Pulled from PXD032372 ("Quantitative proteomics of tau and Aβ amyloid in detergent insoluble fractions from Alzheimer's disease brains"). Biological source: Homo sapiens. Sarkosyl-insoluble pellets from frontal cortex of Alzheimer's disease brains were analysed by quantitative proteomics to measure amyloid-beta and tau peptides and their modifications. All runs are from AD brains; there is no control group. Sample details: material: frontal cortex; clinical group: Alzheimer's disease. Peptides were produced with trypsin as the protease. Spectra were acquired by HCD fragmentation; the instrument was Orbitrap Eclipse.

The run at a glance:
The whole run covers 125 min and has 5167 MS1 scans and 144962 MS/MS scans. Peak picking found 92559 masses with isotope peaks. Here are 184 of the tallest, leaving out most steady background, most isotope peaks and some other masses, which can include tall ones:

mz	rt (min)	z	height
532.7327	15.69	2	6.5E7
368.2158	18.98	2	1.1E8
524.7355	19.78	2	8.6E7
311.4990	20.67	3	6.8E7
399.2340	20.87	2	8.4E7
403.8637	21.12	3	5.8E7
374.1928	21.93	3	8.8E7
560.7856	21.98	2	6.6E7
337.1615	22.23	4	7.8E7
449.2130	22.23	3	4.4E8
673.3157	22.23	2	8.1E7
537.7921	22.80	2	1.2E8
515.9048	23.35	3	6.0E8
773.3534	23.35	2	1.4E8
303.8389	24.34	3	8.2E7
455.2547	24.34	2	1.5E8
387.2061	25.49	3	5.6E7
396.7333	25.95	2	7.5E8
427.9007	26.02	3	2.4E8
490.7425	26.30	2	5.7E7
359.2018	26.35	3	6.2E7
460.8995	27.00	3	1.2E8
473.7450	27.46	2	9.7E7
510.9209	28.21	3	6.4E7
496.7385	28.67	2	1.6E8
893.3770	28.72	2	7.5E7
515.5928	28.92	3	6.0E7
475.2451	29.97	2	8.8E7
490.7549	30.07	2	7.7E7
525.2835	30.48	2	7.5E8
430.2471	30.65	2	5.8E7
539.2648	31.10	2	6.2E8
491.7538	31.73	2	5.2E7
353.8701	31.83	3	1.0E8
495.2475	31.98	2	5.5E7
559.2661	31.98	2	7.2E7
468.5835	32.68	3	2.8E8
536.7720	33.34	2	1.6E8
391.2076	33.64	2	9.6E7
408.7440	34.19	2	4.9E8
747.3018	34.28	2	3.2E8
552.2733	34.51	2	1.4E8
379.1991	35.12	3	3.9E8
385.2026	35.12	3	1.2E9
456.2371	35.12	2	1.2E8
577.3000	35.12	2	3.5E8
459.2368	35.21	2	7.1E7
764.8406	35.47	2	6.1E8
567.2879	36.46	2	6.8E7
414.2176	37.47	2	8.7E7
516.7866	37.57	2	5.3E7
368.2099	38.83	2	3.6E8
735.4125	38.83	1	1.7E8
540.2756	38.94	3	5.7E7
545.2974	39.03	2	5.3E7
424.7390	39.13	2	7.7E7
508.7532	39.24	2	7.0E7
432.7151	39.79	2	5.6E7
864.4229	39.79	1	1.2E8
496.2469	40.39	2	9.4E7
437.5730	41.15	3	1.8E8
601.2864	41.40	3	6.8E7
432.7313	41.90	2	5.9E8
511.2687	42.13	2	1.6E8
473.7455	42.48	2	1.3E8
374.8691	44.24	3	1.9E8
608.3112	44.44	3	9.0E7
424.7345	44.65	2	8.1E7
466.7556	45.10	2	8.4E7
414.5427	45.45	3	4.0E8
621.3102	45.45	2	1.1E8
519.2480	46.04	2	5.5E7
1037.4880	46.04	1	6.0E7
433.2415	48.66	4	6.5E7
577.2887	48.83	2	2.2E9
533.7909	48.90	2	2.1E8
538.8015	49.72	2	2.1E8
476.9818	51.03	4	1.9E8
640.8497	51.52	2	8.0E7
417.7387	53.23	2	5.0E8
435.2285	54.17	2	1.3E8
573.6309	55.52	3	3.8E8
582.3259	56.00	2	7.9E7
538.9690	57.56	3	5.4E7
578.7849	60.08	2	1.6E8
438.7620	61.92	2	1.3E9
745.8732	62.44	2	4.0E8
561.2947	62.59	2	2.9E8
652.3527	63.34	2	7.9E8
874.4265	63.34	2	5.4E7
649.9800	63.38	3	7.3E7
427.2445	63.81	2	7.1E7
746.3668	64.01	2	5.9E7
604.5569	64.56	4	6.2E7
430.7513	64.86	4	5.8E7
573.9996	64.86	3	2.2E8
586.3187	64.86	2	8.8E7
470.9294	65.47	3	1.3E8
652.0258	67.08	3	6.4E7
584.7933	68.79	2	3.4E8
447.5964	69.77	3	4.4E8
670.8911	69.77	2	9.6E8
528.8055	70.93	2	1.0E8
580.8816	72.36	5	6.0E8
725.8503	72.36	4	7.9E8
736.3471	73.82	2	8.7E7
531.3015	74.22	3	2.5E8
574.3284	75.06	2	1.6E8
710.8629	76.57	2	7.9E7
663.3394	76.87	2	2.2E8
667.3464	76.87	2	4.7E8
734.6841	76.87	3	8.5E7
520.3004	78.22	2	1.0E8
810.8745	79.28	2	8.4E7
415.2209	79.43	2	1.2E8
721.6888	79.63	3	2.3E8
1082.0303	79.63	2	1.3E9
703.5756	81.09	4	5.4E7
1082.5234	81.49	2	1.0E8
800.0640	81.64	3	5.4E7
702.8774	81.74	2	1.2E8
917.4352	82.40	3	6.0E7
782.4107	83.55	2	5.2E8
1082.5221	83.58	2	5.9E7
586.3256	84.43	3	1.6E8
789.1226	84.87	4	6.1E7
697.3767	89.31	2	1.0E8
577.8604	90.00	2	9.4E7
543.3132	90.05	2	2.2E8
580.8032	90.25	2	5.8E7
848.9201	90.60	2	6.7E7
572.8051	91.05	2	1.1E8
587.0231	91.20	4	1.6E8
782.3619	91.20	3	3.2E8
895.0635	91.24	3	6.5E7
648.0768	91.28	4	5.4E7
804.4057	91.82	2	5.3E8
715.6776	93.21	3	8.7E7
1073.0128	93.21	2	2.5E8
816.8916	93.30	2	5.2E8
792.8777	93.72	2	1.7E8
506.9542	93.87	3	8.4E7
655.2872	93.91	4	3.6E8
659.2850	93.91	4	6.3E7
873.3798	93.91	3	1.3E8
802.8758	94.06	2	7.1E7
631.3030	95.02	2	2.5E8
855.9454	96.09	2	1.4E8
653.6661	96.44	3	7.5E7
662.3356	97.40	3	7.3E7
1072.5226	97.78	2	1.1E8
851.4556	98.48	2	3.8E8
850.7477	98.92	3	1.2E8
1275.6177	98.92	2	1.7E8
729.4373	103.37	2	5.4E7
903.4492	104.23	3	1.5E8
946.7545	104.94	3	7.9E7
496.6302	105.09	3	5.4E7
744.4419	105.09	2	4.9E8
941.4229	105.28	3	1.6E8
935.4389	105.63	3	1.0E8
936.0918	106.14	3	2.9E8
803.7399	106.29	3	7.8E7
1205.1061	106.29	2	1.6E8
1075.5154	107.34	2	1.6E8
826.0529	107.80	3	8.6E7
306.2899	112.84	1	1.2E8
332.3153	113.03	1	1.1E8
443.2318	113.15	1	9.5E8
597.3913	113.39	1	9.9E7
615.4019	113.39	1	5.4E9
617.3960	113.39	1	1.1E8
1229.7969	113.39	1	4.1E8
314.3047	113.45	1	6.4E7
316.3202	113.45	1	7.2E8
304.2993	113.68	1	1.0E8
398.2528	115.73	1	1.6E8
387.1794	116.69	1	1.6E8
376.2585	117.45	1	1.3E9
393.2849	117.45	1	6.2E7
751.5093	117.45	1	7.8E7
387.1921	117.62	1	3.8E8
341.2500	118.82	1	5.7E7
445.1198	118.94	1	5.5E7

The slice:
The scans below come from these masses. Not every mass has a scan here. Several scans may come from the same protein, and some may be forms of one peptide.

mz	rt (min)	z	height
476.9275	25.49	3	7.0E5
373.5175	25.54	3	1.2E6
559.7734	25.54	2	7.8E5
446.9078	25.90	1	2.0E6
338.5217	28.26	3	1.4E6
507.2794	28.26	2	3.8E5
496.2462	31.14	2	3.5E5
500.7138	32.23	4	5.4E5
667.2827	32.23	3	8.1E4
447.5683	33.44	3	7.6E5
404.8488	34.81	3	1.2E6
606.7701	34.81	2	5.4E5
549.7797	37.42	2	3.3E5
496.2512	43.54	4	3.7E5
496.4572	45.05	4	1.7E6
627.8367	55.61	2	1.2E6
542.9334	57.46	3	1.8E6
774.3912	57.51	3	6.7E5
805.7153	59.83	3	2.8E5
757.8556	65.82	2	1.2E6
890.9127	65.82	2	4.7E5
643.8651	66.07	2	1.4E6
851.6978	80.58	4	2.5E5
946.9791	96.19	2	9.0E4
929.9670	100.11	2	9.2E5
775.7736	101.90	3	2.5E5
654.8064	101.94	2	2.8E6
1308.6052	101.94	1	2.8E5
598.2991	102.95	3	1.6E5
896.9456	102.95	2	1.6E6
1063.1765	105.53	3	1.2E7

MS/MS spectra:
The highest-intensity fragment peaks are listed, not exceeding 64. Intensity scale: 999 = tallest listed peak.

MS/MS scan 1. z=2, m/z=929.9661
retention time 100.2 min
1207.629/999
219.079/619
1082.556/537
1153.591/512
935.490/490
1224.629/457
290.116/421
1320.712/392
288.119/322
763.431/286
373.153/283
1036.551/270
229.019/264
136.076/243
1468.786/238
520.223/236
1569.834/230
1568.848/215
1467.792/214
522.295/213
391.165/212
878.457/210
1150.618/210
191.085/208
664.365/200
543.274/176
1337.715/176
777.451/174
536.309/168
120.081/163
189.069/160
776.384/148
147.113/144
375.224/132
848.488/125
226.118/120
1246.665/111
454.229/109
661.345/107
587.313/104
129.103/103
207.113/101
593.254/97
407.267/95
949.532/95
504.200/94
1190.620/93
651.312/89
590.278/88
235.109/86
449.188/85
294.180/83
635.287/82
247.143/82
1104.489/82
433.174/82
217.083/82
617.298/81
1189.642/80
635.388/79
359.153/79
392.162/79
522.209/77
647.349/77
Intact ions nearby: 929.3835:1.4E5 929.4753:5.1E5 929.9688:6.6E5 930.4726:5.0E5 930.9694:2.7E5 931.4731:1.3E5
Best candidate: none found

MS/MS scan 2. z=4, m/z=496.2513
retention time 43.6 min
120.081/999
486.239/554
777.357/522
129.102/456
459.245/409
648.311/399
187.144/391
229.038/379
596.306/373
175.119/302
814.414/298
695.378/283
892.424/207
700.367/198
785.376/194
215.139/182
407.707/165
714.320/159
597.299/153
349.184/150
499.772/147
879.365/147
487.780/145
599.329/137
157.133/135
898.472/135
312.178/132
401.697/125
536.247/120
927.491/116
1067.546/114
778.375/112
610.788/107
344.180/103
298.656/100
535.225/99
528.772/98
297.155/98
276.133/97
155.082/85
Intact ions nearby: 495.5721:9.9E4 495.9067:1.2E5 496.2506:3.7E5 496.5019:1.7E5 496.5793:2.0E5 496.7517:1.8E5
Best candidate: FQTHAEAQAAINTLHSSR, probability 99%
Source protein: CUGBP Elav-like family member 3 (CELF3, Q5SZQ8)
Ions assigned:
120.081/999 imm. F
486.239/554 y4
777.357/522 ?
129.102/456 ?
459.245/409 ?
648.311/399 ?
187.144/391 ?
229.038/379 ?
596.306/373 ?
175.119/302 y1
814.414/298 y7
695.378/283 ?
892.424/207 ?
700.367/198 y6
785.376/194 ?
215.139/182 ?
407.707/165 y7^2
714.320/159 b6
597.299/153 ?
349.184/150 y3
499.772/147 y9^2
879.365/147 ?
487.780/145 ?
599.329/137 y5
157.133/135 ?
898.472/135 ?
312.178/132 ?
401.697/125 ?
536.247/120 ?
927.491/116 y8
1067.546/114 ?
778.375/112 ?
610.788/107 ?
344.180/103 ?
298.656/100 ?
535.225/99 ?
528.772/98 ?
297.155/98 ?
276.133/97 b2
155.082/85 ?

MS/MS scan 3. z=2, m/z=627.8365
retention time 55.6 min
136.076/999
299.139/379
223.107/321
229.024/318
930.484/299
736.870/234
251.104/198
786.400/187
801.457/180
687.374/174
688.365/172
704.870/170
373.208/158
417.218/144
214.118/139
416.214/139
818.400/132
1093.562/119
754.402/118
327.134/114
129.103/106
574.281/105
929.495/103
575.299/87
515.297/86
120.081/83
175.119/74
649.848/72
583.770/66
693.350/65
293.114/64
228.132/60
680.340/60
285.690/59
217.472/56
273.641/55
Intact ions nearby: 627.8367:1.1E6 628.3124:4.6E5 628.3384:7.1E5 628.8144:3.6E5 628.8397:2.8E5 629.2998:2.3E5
Best candidate: no peptide assigned

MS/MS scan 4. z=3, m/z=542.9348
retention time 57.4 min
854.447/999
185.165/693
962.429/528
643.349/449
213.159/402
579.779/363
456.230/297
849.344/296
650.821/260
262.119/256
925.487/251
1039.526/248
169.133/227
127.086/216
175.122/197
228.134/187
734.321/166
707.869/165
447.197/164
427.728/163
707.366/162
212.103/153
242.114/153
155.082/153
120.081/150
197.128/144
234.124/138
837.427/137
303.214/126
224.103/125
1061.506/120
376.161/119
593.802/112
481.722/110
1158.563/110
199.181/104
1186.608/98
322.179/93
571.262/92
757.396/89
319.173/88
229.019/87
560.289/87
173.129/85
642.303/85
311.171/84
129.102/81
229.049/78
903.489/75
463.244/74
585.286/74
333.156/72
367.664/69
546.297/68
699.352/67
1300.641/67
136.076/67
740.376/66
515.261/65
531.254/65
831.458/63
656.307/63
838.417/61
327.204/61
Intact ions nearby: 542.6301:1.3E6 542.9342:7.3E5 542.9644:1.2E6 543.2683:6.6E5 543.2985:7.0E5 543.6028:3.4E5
Best candidate: GPSLNPVLDYDHGSR, probability 99%
Source protein: Matrin-3 (MATR3, P43243)
Ions assigned:
854.447/999 ?
185.165/693 ?
962.429/528 y8
643.349/449 ?
213.159/402 ?
579.779/363 y10^2
456.230/297 y4
849.344/296 y7
650.821/260 ?
262.119/256 ?
925.487/251 ?
1039.526/248 b10-NH3
169.133/227 ?
127.086/216 a2
175.122/197 y1
228.134/187 ?
734.321/166 y6
707.869/165 ?
447.197/164 ?
427.728/163 ?
707.366/162 ?
212.103/153 ?
242.114/153 b3
155.082/153 b2
120.081/150 ?
197.128/144 ?
234.124/138 ?
837.427/137 ?
303.214/126 ?
224.103/125 b3-H2O
1061.506/120 y9
376.161/119 ?
593.802/112 ?
481.722/110 y8^2
1158.563/110 y10
199.181/104 ?
1186.608/98 ?
322.179/93 ?
571.262/92 y5
757.396/89 ?
319.173/88 y3
229.019/87 ?
560.289/87 ?
173.129/85 ?
642.303/85 ?
311.171/84 int NPV
129.102/81 ?
229.049/78 ?
903.489/75 ?
463.244/74 ?
585.286/74 ?
333.156/72 ?
367.664/69 y6^2
546.297/68 ?
699.352/67 ?
1300.641/67 ?
136.076/67 imm. Y
740.376/66 ?
515.261/65 ?
531.254/65 y9^2
831.458/63 ?
656.307/63 ?
838.417/61 ?
327.204/61 ?
Probably co-isolated: VLINFNAPNPQDRK/3 at m/z 542.63, with 213.16 b2 | 303.21 y2 | 546.30 y4 | 643.35 y5 | 757.40 y6 | 854.45 y7 | 925.49 y8 | 1300.64 y11

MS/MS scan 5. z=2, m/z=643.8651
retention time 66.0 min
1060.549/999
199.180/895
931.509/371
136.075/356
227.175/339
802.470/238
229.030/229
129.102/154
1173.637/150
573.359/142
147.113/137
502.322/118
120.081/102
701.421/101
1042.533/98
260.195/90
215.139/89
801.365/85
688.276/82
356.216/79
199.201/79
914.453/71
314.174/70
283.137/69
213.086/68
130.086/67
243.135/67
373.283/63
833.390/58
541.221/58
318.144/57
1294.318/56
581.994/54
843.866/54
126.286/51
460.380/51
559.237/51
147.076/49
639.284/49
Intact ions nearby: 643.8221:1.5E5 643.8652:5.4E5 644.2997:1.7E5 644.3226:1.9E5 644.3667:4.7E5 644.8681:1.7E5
Best candidate: LLEETQAELLK, probability 99%
Source protein: SRC kinase signaling inhibitor 1 (SRCIN1, Q9C0H9)
Ions assigned:
1060.549/999 y9
199.180/895 a2
931.509/371 y8
136.075/356 ?
227.175/339 b2
802.470/238 y7
229.030/229 ?
129.102/154 y1-H2O
1173.637/150 y10
573.359/142 y5
147.113/137 y1
502.322/118 y4
120.081/102 ?
701.421/101 y6
1042.533/98 y9-H2O
260.195/90 y2
215.139/89 int LE-CO
801.365/85 ?
688.276/82 ?
356.216/79 b3
199.201/79 ?
914.453/71 b8
314.174/70 ?
283.137/69 ?
213.086/68 ?
130.086/67 y1-NH3
243.135/67 int LE
373.283/63 y3
833.390/58 ?
541.221/58 ?
318.144/57 ?
1294.318/56 ?
581.994/54 ?
843.866/54 ?
126.286/51 ?
460.380/51 ?
559.237/51 ?
147.076/49 ?
639.284/49 ?

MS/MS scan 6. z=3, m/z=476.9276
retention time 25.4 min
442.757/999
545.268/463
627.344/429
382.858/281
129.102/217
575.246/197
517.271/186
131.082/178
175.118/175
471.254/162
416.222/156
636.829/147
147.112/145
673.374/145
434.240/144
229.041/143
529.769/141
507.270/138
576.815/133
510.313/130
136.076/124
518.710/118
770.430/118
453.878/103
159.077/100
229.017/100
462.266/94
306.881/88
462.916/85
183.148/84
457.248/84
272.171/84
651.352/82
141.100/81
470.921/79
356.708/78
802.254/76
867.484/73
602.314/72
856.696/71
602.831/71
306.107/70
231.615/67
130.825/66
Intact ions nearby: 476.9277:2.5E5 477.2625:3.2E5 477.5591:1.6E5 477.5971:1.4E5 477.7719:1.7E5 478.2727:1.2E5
Best candidate: SATREPPYRVPR, probability 99%
Source protein: Matrin-3 (MATR3, P43243)
Ions assigned:
442.757/999 y7^2
545.268/463 b5
627.344/429 y10-NH3^2
382.858/281 ?
129.102/217 ?
575.246/197 ?
517.271/186 a5
131.082/178 a2
175.118/175 y1
471.254/162 parent-NH3^3
416.222/156 b4
636.829/147 ?
147.112/145 ?
673.374/145 y5-NH3
434.240/144 y7-NH3^2
229.041/143 ?
529.769/141 b9^2
507.270/138 y8^2
576.815/133 y9-NH3^2
510.313/130 y4-NH3
136.076/124 imm. Y
518.710/118 ?
770.430/118 y6-NH3
453.878/103 ?
159.077/100 b2
229.017/100 ?
462.266/94 ?
306.881/88 ?
462.916/85 ?
183.148/84 ?
457.248/84 ?
272.171/84 y2
651.352/82 ?
141.100/81 ?
470.921/79 parent-H2O^3
356.708/78 ?
802.254/76 ?
867.484/73 y7-NH3
602.314/72 ?
856.696/71 ?
602.831/71 ?
306.107/70 ?
231.615/67 ?
130.825/66 ?

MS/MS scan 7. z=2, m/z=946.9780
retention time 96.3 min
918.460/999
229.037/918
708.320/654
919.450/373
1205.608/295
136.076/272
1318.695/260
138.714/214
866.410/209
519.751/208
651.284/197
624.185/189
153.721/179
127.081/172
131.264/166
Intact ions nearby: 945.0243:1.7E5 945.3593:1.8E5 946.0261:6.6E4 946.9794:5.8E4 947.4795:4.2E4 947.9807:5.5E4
Best candidate: TGESTVLSSIPLPSDDFK, probability 60%; alternatively none of these, probability 40%
Source protein: Palmdelphin (PALMD, Q9NP74), if the peptide is right
Ions assigned:
918.460/999 y8
229.037/918 ?
708.320/654 y6
919.450/373 ?
1205.608/295 y11
136.076/272 ?
1318.695/260 y12
138.714/214 ?
866.410/209 ?
519.751/208 ?
651.284/197 ?
624.185/189 ?
153.721/179 ?
127.081/172 ?
131.264/166 ?

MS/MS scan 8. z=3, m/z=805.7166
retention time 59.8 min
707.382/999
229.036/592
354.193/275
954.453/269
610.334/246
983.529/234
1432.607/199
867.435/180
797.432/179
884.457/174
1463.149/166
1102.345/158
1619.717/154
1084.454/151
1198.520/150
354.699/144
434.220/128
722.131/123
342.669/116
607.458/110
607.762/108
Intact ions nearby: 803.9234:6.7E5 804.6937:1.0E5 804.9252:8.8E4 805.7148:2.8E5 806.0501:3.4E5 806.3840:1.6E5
Best candidate: RSPNTQLSVSFDESC[+57.0215]PPGPSPR, probability 90%
Source protein: Neuronal tyrosine-phosphorylated phosphoinositide-3-kinase adapter 1 (NYAP1, Q6ZVC0)
Ions assigned:
707.382/999 y7
229.036/592 ?
354.193/275 y7^2
954.453/269 y9
610.334/246 y6
983.529/234 b9
1432.607/199 y13
867.435/180 b8-NH3
797.432/179 b7
884.457/174 b8
1463.149/166 ?
1102.345/158 ?
1619.717/154 ?
1084.454/151 ?
1198.520/150 y11
354.699/144 ?
434.220/128 b8-NH3^2
722.131/123 ?
342.669/116 b6^2
607.458/110 ?
607.762/108 ?

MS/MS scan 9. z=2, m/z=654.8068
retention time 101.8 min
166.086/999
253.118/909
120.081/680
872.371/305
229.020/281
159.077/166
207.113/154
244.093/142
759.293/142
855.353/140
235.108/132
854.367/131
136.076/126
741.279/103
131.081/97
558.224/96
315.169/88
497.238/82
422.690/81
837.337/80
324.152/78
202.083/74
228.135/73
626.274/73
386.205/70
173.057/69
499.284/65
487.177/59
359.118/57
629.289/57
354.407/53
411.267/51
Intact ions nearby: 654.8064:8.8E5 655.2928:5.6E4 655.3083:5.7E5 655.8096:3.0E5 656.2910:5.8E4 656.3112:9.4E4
Best candidate: GDADQASNILASF, probability 99%
Source protein: Matrin-3 (MATR3, P43243)
Ions assigned:
166.086/999 y1
253.118/909 y2
120.081/680 imm. F
872.371/305 b9
229.020/281 ?
159.077/166 int AS
207.113/154 ?
244.093/142 b3
759.293/142 b8
855.353/140 b9-NH3
235.108/132 y2-H2O
854.367/131 b9-H2O
136.076/126 ?
741.279/103 b8-H2O
131.081/97 int AS-CO
558.224/96 b6
315.169/88 int SNI
497.238/82 ?
422.690/81 ?
837.337/80 ?
324.152/78 y3
202.083/74 int SN
228.135/73 int NI
626.274/73 ?
386.205/70 int ASNI
173.057/69 b2
499.284/65 ?
487.177/59 b5
359.118/57 b4
629.289/57 ?
354.407/53 ?
411.267/51 ?

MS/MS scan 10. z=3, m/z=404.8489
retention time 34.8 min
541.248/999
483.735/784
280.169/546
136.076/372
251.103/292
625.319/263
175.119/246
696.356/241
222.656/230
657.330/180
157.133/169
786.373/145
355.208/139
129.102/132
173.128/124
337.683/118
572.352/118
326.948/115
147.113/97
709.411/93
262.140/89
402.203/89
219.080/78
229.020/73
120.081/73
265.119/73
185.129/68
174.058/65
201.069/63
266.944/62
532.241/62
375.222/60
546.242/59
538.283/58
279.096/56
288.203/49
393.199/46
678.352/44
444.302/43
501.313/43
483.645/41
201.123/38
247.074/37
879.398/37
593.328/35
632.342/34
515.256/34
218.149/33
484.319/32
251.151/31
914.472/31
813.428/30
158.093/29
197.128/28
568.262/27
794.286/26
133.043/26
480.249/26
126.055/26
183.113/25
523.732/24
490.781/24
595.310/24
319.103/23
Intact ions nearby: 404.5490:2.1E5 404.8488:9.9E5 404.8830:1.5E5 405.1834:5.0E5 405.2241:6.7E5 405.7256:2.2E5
Best candidate: MDYEDDRLR, probability 99%
Source protein: Matrin-3 (MATR3, P43243)
Ions assigned:
541.248/999 y8^2
483.735/784 y7^2
280.169/546 y4^2
136.076/372 imm. Y
251.103/292 int DY-CO
625.319/263 ?
175.119/246 y1
696.356/241 ?
222.656/230 y3^2
657.330/180 y5-NH3
157.133/169 ?
786.373/145 y6-NH3
355.208/139 ?
129.102/132 ?
173.128/124 ?
337.683/118 y5^2
572.352/118 ?
326.948/115 ?
147.113/97 ?
709.411/93 ?
262.140/89 ?
402.203/89 y6^2
219.080/78 a2
229.020/73 ?
120.081/73 ?
265.119/73 ?
185.129/68 ?
174.058/65 ?
201.069/63 ?
266.944/62 ?
532.241/62 y8-H2O^2
375.222/60 ?
546.242/59 ?
538.283/58 ?
279.096/56 int DY
288.203/49 y2
393.199/46 y6-H2O^2
678.352/44 ?
444.302/43 y3
501.313/43 ?
483.645/41 ?
201.123/38 ?
247.074/37 b2
879.398/37 ?
593.328/35 ?
632.342/34 ?
515.256/34 ?
218.149/33 ?
484.319/32 ?
251.151/31 ?
914.472/31 ?
813.428/30 ?
158.093/29 y1-NH3
197.128/28 ?
568.262/27 ?
794.286/26 ?
133.043/26 ?
480.249/26 ?
126.055/26 ?
183.113/25 ?
523.732/24 ?
490.781/24 ?
595.310/24 ?
319.103/23 ?

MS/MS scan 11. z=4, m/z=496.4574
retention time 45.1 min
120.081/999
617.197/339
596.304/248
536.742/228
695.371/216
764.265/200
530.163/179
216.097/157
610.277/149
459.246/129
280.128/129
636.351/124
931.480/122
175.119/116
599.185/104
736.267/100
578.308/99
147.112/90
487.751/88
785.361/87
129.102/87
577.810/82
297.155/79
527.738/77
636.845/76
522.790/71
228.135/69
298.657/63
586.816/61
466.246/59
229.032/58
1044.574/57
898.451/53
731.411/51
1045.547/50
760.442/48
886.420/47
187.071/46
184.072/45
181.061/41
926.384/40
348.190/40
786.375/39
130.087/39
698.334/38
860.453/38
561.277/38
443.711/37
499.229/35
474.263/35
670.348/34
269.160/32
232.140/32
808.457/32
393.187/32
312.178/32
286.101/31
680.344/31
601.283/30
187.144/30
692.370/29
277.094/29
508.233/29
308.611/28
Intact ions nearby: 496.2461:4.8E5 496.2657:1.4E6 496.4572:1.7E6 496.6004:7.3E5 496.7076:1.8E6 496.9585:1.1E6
Best candidate: C[+39.9949]RDDSFFGETSHNYHK, probability 70%; alternatively none of these, probability 30%
Source protein: Matrin-3 (MATR3, P43243), if the peptide is right
Ions assigned:
120.081/999 imm. F
617.197/339 b5
596.304/248 ?
536.742/228 y9^2
695.371/216 ?
764.265/200 b6
530.163/179 b4
216.097/157 ?
610.277/149 y10^2
459.246/129 ?
280.128/129 ?
636.351/124 ?
931.480/122 ?
175.119/116 ?
599.185/104 b5-H2O
736.267/100 a6
578.308/99 ?
147.112/90 y1
487.751/88 ?
785.361/87 y6
129.102/87 y1-H2O
577.810/82 ?
297.155/79 ?
527.738/77 y9-H2O^2
636.845/76 ?
522.790/71 ?
228.135/69 ?
298.657/63 ?
586.816/61 ?
466.246/59 ?
229.032/58 ?
1044.574/57 ?
898.451/53 ?
731.411/51 ?
1045.547/50 ?
760.442/48 ?
886.420/47 y7
187.071/46 int GE
184.072/45 ?
181.061/41 ?
926.384/40 ?
348.190/40 ?
786.375/39 ?
130.087/39 y1-NH3
698.334/38 y5
860.453/38 ?
561.277/38 y4
443.711/37 y7^2
499.229/35 y8-H2O^2
474.263/35 ?
670.348/34 ?
269.160/32 ?
232.140/32 ?
808.457/32 ?
393.187/32 y6^2
312.178/32 ?
286.101/31 ?
680.344/31 ?
601.283/30 ?
187.144/30 ?
692.370/29 ?
277.094/29 ?
508.233/29 y8^2
308.611/28 ?

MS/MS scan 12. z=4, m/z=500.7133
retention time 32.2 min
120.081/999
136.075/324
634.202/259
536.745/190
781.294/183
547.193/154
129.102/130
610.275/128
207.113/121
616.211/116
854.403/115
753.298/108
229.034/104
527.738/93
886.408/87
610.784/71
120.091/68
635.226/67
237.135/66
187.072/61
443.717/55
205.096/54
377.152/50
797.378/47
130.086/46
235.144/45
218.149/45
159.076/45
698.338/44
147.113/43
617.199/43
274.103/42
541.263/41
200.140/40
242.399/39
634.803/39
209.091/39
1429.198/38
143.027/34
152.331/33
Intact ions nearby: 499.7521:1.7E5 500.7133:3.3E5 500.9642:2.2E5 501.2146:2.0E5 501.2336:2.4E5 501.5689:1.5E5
Best candidate: C[+57.0215]RDDSFFGETSHNYHK, probability 90%
Source protein: Matrin-3 (MATR3, P43243)
Ions assigned:
120.081/999 imm. F
136.075/324 imm. Y
634.202/259 ?
536.745/190 y9^2
781.294/183 b6
547.193/154 b4
129.102/130 y1-H2O
610.275/128 y10^2
207.113/121 ?
616.211/116 b5-H2O
854.403/115 ?
753.298/108 a6
229.034/104 ?
527.738/93 y9-H2O^2
886.408/87 y7
610.784/71 ?
120.091/68 ?
635.226/67 ?
237.135/66 ?
187.072/61 int GE
443.717/55 y7^2
205.096/54 int FG
377.152/50 ?
797.378/47 ?
130.086/46 y1-NH3
235.144/45 ?
218.149/45 ?
159.076/45 b2^2
698.338/44 y5
147.113/43 y1
617.199/43 b5-NH3
274.103/42 b4^2
541.263/41 ?
200.140/40 ?
242.399/39 ?
634.803/39 ?
209.091/39 ?
1429.198/38 ?
143.027/34 ?
152.331/33 ?

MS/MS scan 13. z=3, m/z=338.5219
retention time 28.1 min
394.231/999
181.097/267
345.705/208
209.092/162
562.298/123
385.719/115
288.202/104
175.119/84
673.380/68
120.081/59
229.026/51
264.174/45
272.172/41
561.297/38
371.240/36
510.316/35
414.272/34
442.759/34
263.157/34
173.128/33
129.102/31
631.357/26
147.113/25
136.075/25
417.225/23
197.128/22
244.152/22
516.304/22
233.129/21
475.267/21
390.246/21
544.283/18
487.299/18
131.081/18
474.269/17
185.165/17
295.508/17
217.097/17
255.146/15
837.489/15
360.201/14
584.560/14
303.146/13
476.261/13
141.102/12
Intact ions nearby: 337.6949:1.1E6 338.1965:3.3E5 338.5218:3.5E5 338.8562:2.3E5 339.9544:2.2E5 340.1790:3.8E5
Relative to scan 6, the neutral mass is about 415.22 Da lighter. Recurring here: scan 6's y1, y2 and y7^2.
Best candidate: EPPYRVPR, probability 99%
Source protein: Matrin-3 (MATR3, P43243)
Ions assigned:
394.231/999 y6^2
181.097/267 ?
345.705/208 y5^2
209.092/162 b2-H2O
562.298/123 ?
385.719/115 y6-NH3^2
288.202/104 ?
175.119/84 y1
673.380/68 y5-NH3
120.081/59 ?
229.026/51 ?
264.174/45 y4^2
272.172/41 y2
561.297/38 ?
371.240/36 y3
510.316/35 y4-NH3
414.272/34 ?
442.759/34 y7^2
263.157/34 y6^3
173.128/33 ?
129.102/31 ?
631.357/26 ?
147.113/25 ?
136.075/25 imm. Y
417.225/23 int PYR
197.128/22 int VP
244.152/22 ?
516.304/22 ?
233.129/21 ?
475.267/21 ?
390.246/21 ?
544.283/18 ?
487.299/18 ?
131.081/18 ?
474.269/17 ?
185.165/17 ?
295.508/17 y7^3
217.097/17 ?
255.146/15 y2-NH3
837.489/15 ?
360.201/14 ?
584.560/14 ?
303.146/13 ?
476.261/13 ?
141.102/12 ?

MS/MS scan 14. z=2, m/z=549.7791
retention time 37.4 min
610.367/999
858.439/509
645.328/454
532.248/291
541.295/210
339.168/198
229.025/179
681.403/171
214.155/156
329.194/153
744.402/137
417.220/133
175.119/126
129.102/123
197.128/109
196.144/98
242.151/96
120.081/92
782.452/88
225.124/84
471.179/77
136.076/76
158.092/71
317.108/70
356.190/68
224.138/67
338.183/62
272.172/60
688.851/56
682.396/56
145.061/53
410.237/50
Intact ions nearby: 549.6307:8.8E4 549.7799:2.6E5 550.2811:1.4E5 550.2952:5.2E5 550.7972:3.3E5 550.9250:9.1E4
Best candidate: SGGDTAPALPGR, probability 99%
Source protein: FERM, ARHGEF and pleckstrin domain-containing protein 2 (FARP2, O94887)
Ions assigned:
610.367/999 y6
858.439/509 ?
645.328/454 ?
532.248/291 ?
541.295/210 ?
339.168/198 ?
229.025/179 ?
681.403/171 y7
214.155/156 ?
329.194/153 y3
744.402/137 ?
417.220/133 ?
175.119/126 y1
129.102/123 ?
197.128/109 ?
196.144/98 ?
242.151/96 ?
120.081/92 ?
782.452/88 y8
225.124/84 ?
471.179/77 b6-H2O
136.076/76 ?
158.092/71 y1-NH3
317.108/70 b4
356.190/68 ?
224.138/67 ?
338.183/62 ?
272.172/60 ?
688.851/56 ?
682.396/56 ?
145.061/53 b2
410.237/50 ?
Probably co-isolated: QLNVIDNQR/2 at m/z 550.30, with 242.15 b2 | 356.19 b3 | 417.22 y3 | 532.25 y4 | 645.33 y5 | 744.40 y6 | 858.44 y7

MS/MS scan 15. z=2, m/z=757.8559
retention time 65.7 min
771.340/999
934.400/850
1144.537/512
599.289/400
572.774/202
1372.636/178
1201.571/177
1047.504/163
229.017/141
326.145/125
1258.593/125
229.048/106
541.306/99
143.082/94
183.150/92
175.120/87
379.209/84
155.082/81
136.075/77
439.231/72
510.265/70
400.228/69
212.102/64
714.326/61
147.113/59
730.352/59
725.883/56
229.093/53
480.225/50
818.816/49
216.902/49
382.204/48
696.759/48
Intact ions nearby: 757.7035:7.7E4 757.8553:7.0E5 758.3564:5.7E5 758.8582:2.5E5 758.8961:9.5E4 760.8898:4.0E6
Best candidate: AAGGGGPLYGDGYGFR, probability 99%
Source protein: SRC kinase signaling inhibitor 1 (SRCIN1, Q9C0H9)
Ions assigned:
771.340/999 y7
934.400/850 y8
1144.537/512 y10
599.289/400 y5
572.774/202 y10^2
1372.636/178 y14
1201.571/177 y11
1047.504/163 y9
229.017/141 ?
326.145/125 ?
1258.593/125 y12
229.048/106 ?
541.306/99 ?
143.082/94 b2
183.150/92 ?
175.120/87 y1
379.209/84 y3
155.082/81 int GP
136.075/77 imm. Y
439.231/72 ?
510.265/70 ?
400.228/69 ?
212.102/64 int GGP
714.326/61 y6
147.113/59 ?
730.352/59 ?
725.883/56 ?
229.093/53 int GGGG
480.225/50 ?
818.816/49 ?
216.902/49 ?
382.204/48 ?
696.759/48 ?

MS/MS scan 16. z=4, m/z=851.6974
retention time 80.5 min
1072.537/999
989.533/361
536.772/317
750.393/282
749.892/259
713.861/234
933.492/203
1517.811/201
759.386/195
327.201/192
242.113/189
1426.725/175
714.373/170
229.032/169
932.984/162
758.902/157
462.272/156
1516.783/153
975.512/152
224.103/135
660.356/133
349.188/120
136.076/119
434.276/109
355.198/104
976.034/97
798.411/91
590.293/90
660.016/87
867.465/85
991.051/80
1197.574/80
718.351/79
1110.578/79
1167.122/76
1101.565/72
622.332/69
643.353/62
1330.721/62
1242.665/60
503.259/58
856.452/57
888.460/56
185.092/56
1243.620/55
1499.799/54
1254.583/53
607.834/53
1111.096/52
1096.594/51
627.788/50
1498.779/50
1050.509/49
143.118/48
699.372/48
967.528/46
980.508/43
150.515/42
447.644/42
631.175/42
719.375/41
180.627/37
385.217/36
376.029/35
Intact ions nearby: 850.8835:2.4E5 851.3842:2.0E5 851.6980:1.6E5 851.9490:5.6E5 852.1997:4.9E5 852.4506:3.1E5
Best candidate: RLN[+0.9840]NLSPAPHLASGSPPPGLPSGLPSGLQSGSPSR, probability 60%; alternatively RLNN[+0.9840]LSPAPHLASGSPPPGLPSGLPSGLQSGSPSR, probability 30%; alternatively none of these, probability 10%
Localization is not certain.
Source protein: SRC kinase signaling inhibitor 1 (SRCIN1, Q9C0H9)
Ions assigned for the first candidate:
1072.537/999 y11
989.533/361 b20^2
536.772/317 y11^2
750.393/282 b15-NH3^2
749.892/259 b15-H2O^2
713.861/234 y15^2
933.492/203 b19^2 13C
1517.811/201 ?
759.386/195 ?
327.201/192 ?
242.113/189 int GSP
1426.725/175 y15
714.373/170 ?
229.032/169 ?
932.984/162 b19^2
758.902/157 b15^2
462.272/156 int PPPGL
1516.783/153 b15
975.512/152 ?
224.103/135 int GSP-H2O
660.356/133 b20^3 13C
349.188/120 int PPPG
136.076/119 ?
434.276/109 ?
355.198/104 int GLPS
976.034/97 ?
798.411/91 b16-H2O^2
590.293/90 y6
660.016/87 b20^3
867.465/85 b8
991.051/80 ?
1197.574/80 ?
718.351/79 y7
1110.578/79 ?
1167.122/76 ?
1101.565/72 b10
622.332/69 b19^3
643.353/62 b12^2
1330.721/62 ?
1242.665/60 y13
503.259/58 y5
856.452/57 ?
888.460/56 y9
185.092/56 int SP
1243.620/55 ?
1499.799/54 ?
1254.583/53 ?
607.834/53 b11^2
1111.096/52 ?
1096.594/51 ?
627.788/50 ?
1498.779/50 b15-H2O
1050.509/49 ?
143.118/48 ?
699.372/48 b6
967.528/46 ?
980.508/43 b20-H2O^2
150.515/42 ?
447.644/42 ?
631.175/42 ?
719.375/41 ?
180.627/37 ?
385.217/36 b3
376.029/35 ?

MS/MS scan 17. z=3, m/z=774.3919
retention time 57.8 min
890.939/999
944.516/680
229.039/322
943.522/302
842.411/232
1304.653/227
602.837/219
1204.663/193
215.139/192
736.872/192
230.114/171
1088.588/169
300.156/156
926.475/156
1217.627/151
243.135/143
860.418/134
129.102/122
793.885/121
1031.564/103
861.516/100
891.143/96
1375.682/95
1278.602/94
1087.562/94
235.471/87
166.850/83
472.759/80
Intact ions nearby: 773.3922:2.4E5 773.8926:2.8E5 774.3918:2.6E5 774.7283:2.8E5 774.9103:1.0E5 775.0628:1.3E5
Best candidate: LADVAAPPGGPPPPHSPYSGPPSR, probability 90%
Source protein: SRC kinase signaling inhibitor 1 (SRCIN1, Q9C0H9)
Ions assigned:
890.939/999 y18^2
944.516/680 ?
229.039/322 ?
943.522/302 ?
842.411/232 y17^2
1304.653/227 ?
602.837/219 ?
1204.663/193 ?
215.139/192 ?
736.872/192 y14^2
230.114/171 ?
1088.588/169 ?
300.156/156 b3
926.475/156 y19^2
1217.627/151 ?
243.135/143 ?
860.418/134 y8
129.102/122 ?
793.885/121 y16^2
1031.564/103 ?
861.516/100 ?
891.143/96 ?
1375.682/95 y13
1278.602/94 y12
1087.562/94 ?
235.471/87 ?
166.850/83 ?
472.759/80 ?

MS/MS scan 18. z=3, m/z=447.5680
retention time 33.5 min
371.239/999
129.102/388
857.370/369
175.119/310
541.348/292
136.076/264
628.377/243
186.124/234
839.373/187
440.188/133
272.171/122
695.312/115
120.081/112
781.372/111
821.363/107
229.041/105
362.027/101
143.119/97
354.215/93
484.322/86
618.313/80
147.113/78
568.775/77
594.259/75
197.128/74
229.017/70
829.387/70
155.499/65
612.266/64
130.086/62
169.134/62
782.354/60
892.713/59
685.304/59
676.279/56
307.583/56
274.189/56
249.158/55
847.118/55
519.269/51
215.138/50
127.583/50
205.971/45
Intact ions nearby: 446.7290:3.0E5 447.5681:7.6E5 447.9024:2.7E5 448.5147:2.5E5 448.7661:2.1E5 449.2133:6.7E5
Best candidate: EDRGPGTSGIPVR, probability 99%
Source protein: Neuronal tyrosine-phosphorylated phosphoinositide-3-kinase adapter 1 (NYAP1, Q6ZVC0)
Ions assigned:
371.239/999 y3
129.102/388 ?
857.370/369 b9
175.119/310 y1
541.348/292 y5
136.076/264 ?
628.377/243 y6
186.124/234 y3^2
839.373/187 b9-H2O
440.188/133 b4-H2O
272.171/122 ?
695.312/115 b7-H2O
120.081/112 ?
781.372/111 ?
821.363/107 ?
229.041/105 ?
362.027/101 ?
143.119/97 ?
354.215/93 y3-NH3
484.322/86 y4
618.313/80 ?
147.113/78 ?
568.775/77 ?
594.259/75 b6-H2O
197.128/74 int PV
229.017/70 ?
829.387/70 ?
155.499/65 ?
612.266/64 b6
130.086/62 ?
169.134/62 int PV-CO
782.354/60 b8-H2O
892.713/59 ?
685.304/59 ?
676.279/56 ?
307.583/56 ?
274.189/56 y2
249.158/55 ?
847.118/55 ?
519.269/51 ?
215.138/50 ?
127.583/50 ?
205.971/45 ?

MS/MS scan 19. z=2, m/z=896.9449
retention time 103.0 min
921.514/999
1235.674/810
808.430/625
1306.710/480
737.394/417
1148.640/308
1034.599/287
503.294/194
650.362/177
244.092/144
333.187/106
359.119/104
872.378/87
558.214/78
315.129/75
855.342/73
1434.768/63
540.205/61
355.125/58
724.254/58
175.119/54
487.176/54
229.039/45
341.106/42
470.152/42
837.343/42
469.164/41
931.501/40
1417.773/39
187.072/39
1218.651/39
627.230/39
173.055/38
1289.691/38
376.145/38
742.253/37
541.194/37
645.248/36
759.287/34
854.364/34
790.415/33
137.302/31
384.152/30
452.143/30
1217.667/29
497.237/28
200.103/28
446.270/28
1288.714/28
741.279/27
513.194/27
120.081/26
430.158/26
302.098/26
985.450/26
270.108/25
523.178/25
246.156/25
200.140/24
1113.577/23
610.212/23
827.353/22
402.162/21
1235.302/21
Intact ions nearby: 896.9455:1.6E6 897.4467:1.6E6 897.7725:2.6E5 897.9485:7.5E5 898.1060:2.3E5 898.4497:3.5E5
Compared with scan 9, this peptide measures about 484.28 Da heavier. Recurring here: that scan's b2, b3, b4, b5, b6, b8 and b9. Moved by the same mass: scan 9's y1 to 650.36 (y6 here), y2 to 737.39 (y7 here), y3 to 808.43 (y8 here).
Best candidate: GDADQASNILASFGLSAR, probability 99%
Source protein: Matrin-3 (MATR3, P43243)
Ions assigned:
921.514/999 y9
1235.674/810 y12
808.430/625 y8
1306.710/480 y13
737.394/417 y7
1148.640/308 y11
1034.599/287 y10
503.294/194 y5
650.362/177 y6
244.092/144 b3
333.187/106 y3
359.119/104 b4
872.378/87 b9
558.214/78 b6
315.129/75 int ADQ
855.342/73 b9-NH3
1434.768/63 y14
540.205/61 b6-H2O
355.125/58 ?
724.254/58 ?
175.119/54 y1
487.176/54 b5
229.039/45 ?
341.106/42 b4-H2O
470.152/42 b5-NH3
837.343/42 ?
469.164/41 b5-H2O
931.501/40 ?
1417.773/39 ?
187.072/39 int DA
1218.651/39 y12-NH3
627.230/39 b7-H2O
173.055/38 b2
1289.691/38 y13-NH3
376.145/38 ?
742.253/37 ?
541.194/37 b6-NH3
645.248/36 b7
759.287/34 b8
854.364/34 b9-H2O
790.415/33 y8-H2O
137.302/31 ?
384.152/30 ?
452.143/30 ?
1217.667/29 y12-H2O
497.237/28 ?
200.103/28 int QA
446.270/28 y4
1288.714/28 ?
741.279/27 b8-H2O
513.194/27 ?
120.081/26 imm. F
430.158/26 int DADQ
302.098/26 int DAD
985.450/26 b10
270.108/25 ?
523.178/25 ?
246.156/25 y2
200.140/24 ?
1113.577/23 ?
610.212/23 ?
827.353/22 ?
402.162/21 int DQAS
1235.302/21 ?

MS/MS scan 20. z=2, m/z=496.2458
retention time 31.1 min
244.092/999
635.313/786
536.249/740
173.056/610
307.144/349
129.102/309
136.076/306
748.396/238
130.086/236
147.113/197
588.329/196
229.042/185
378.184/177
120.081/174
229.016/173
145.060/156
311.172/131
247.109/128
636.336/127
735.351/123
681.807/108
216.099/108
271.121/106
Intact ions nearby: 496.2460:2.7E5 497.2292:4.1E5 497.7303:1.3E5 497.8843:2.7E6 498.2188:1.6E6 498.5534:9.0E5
Best candidate: DGALVGTAC[+57.0215]K, probability 99%
Source protein: Coronin-7 (CORO7, P57737)
Ions assigned:
244.092/999 b3
635.313/786 y6
536.249/740 y5
173.056/610 b2
307.144/349 y2
129.102/309 y1-H2O
136.076/306 ?
748.396/238 y7
130.086/236 y1-NH3
147.113/197 y1
588.329/196 ?
229.042/185 ?
378.184/177 y3
120.081/174 ?
229.016/173 ?
145.060/156 a2
311.172/131 ?
247.109/128 ?
636.336/127 ?
735.351/123 ?
681.807/108 ?
216.099/108 a3
271.121/106 ?

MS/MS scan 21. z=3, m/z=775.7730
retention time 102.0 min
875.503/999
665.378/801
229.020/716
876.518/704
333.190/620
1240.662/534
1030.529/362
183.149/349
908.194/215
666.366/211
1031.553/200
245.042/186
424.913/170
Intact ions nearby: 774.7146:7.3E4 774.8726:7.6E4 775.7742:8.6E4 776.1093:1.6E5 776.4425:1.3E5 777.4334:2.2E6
Best candidate: DALSQPHPALPLPLPLPPQPAR, probability 60%; alternatively none of these, probability 40%
Source protein: Neuronal tyrosine-phosphorylated phosphoinositide-3-kinase adapter 1 (NYAP1, Q6ZVC0), if the peptide is right
Ions assigned:
875.503/999 y8
665.378/801 y6
229.020/716 ?
876.518/704 ?
333.190/620 y6^2
1240.662/534 b12
1030.529/362 b10
183.149/349 ?
908.194/215 ?
666.366/211 ?
1031.553/200 ?
245.042/186 ?
424.913/170 ?

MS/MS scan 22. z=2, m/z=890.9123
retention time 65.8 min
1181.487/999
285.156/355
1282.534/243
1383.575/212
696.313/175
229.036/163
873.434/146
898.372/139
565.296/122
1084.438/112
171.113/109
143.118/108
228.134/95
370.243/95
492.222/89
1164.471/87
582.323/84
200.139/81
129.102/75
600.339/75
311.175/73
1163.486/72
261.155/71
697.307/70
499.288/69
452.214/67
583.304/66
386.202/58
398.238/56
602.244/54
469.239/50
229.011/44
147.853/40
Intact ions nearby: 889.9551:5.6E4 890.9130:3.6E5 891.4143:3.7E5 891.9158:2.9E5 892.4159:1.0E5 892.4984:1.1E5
Best candidate: GLNLTTPGESDGFC[+57.0215]ANK, probability 99%
Source protein: Coronin-7 (CORO7, P57737)
Ions assigned:
1181.487/999 y11
285.156/355 b3
1282.534/243 y12
1383.575/212 y13
696.313/175 y6
229.036/163 ?
873.434/146 ?
898.372/139 y8
565.296/122 ?
1084.438/112 y10
171.113/109 b2
143.118/108 a2
228.134/95 int LN
370.243/95 a4
492.222/89 y4
1164.471/87 y11-NH3
582.323/84 b6-H2O
200.139/81 int LN-CO
129.102/75 y1-H2O
600.339/75 b6
311.175/73 ?
1163.486/72 y11-H2O
261.155/71 y2
697.307/70 ?
499.288/69 b5
452.214/67 ?
583.304/66 b6-NH3
386.202/58 ?
398.238/56 b4
602.244/54 ?
469.239/50 ?
229.011/44 ?
147.853/40 ?

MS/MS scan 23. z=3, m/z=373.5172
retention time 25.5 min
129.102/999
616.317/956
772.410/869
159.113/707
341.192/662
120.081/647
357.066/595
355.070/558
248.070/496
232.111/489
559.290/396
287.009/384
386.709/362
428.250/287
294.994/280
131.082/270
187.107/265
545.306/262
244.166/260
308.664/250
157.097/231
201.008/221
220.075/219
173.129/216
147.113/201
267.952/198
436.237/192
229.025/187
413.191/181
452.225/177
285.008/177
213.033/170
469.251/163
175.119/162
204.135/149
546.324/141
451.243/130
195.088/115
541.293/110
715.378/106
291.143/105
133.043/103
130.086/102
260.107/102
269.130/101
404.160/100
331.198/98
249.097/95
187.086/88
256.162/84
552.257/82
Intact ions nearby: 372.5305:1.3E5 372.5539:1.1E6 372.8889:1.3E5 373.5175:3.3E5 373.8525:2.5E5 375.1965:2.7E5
Best candidate: SC[+57.0215]VGVFQHGK, probability 99%
Source protein: Heat shock cognate 71 kDa protein (HSPA8, P11142) (or a close relative)
Ions assigned:
129.102/999 y1-H2O
616.317/956 y5
772.410/869 y7
159.113/707 ?
341.192/662 y3
120.081/647 imm. F
357.066/595 ?
355.070/558 ?
248.070/496 b2
232.111/489 int C[+57.0215]V-CO
559.290/396 ?
287.009/384 ?
386.709/362 y7^2
428.250/287 ?
294.994/280 ?
131.082/270 ?
187.107/265 y2-NH3
545.306/262 ?
244.166/260 ?
308.664/250 y5^2
157.097/231 int VG
201.008/221 ?
220.075/219 a2
173.129/216 ?
147.113/201 y1
267.952/198 ?
436.237/192 y8^2
229.025/187 ?
413.191/181 int FQH
452.225/177 y4-NH3
285.008/177 ?
213.033/170 ?
469.251/163 y4
175.119/162 ?
204.135/149 y2
546.324/141 ?
451.243/130 y4-H2O
195.088/115 int HG
541.293/110 ?
715.378/106 y6
291.143/105 ?
133.043/103 imm. C(cam)
130.086/102 y1-NH3
260.107/102 int C[+57.0215]V
269.130/101 ?
404.160/100 b4
331.198/98 ?
249.097/95 ?
187.086/88 ?
256.162/84 ?
552.257/82 ?

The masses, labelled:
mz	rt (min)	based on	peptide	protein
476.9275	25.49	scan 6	SATREPPYRVPR	MATR3
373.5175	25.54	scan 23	SC[+57.0215]VGVFQHGK	HSPA8 (or a close relative)
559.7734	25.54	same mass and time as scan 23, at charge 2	SC[+57.0215]VGVFQHGK	HSPA8 (or a close relative)
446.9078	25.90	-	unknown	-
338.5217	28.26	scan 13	EPPYRVPR	MATR3
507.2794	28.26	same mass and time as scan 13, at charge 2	EPPYRVPR	MATR3
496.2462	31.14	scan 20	DGALVGTAC[+57.0215]K	CORO7
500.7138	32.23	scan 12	C[+57.0215]RDDSFFGETSHNYHK	MATR3
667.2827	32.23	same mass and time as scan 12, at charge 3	C[+57.0215]RDDSFFGETSHNYHK	MATR3
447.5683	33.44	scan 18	EDRGPGTSGIPVR	NYAP1
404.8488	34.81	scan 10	MDYEDDRLR	MATR3
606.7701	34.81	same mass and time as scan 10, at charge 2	MDYEDDRLR	MATR3
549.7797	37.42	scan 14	SGGDTAPALPGR	FARP2
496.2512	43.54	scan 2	FQTHAEAQAAINTLHSSR	CELF3
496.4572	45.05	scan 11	C[+39.9949]RDDSFFGETSHNYHK (uncertain)	MATR3, if the peptide is right
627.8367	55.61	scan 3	unknown	-
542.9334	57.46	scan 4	GPSLNPVLDYDHGSR	MATR3
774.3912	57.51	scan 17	LADVAAPPGGPPPPHSPYSGPPSR	SRCIN1
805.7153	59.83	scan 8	RSPNTQLSVSFDESC[+57.0215]PPGPSPR	NYAP1
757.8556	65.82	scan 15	AAGGGGPLYGDGYGFR	SRCIN1
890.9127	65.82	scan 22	GLNLTTPGESDGFC[+57.0215]ANK	CORO7
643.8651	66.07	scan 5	LLEETQAELLK	SRCIN1
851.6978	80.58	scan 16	RLN[+0.9840]NLSPAPHLASGSPPPGLPSGLPSGLQSGSPSR (site uncertain)	SRCIN1
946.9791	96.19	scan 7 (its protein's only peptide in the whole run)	TGESTVLSSIPLPSDDFK (uncertain)	PALMD, if the peptide is right (rests on one peptide)
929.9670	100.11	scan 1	unknown	-
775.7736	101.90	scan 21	DALSQPHPALPLPLPLPPQPAR (uncertain)	NYAP1, if the peptide is right
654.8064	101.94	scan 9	GDADQASNILASF	MATR3
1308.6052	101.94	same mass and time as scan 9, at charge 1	GDADQASNILASF	MATR3
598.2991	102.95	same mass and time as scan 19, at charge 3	GDADQASNILASFGLSAR	MATR3
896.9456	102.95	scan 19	GDADQASNILASFGLSAR	MATR3
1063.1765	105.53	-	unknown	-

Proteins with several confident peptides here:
- Scans 4, 6, 9, 10, 12, 13 and 19: 7 peptides of Matrin-3 (MATR3, P43243). These scans cover residues 103-120, 164-175, 193-207, 217-225 and 230-245 of its 847 residues. Scan 11 may belong here too.
- Scans 5, 15, 16 and 17: 4 peptides of SRC kinase signaling inhibitor 1 (SRCIN1, Q9C0H9). These scans cover residues 293-327, 454-469, 478-501 and 933-943 of its 1183 residues.
- Scans 8 and 18: 2 peptides of Neuronal tyrosine-phosphorylated phosphoinositide-3-kinase adapter 1 (NYAP1, Q6ZVC0). These scans cover residues 166-187 and 670-682 of its 841 residues. Scan 21 may belong here too.
- Scans 20 and 22: 2 peptides of Coronin-7 (CORO7, P57737). These scans cover residues 179-188 and 492-508 of its 925 residues.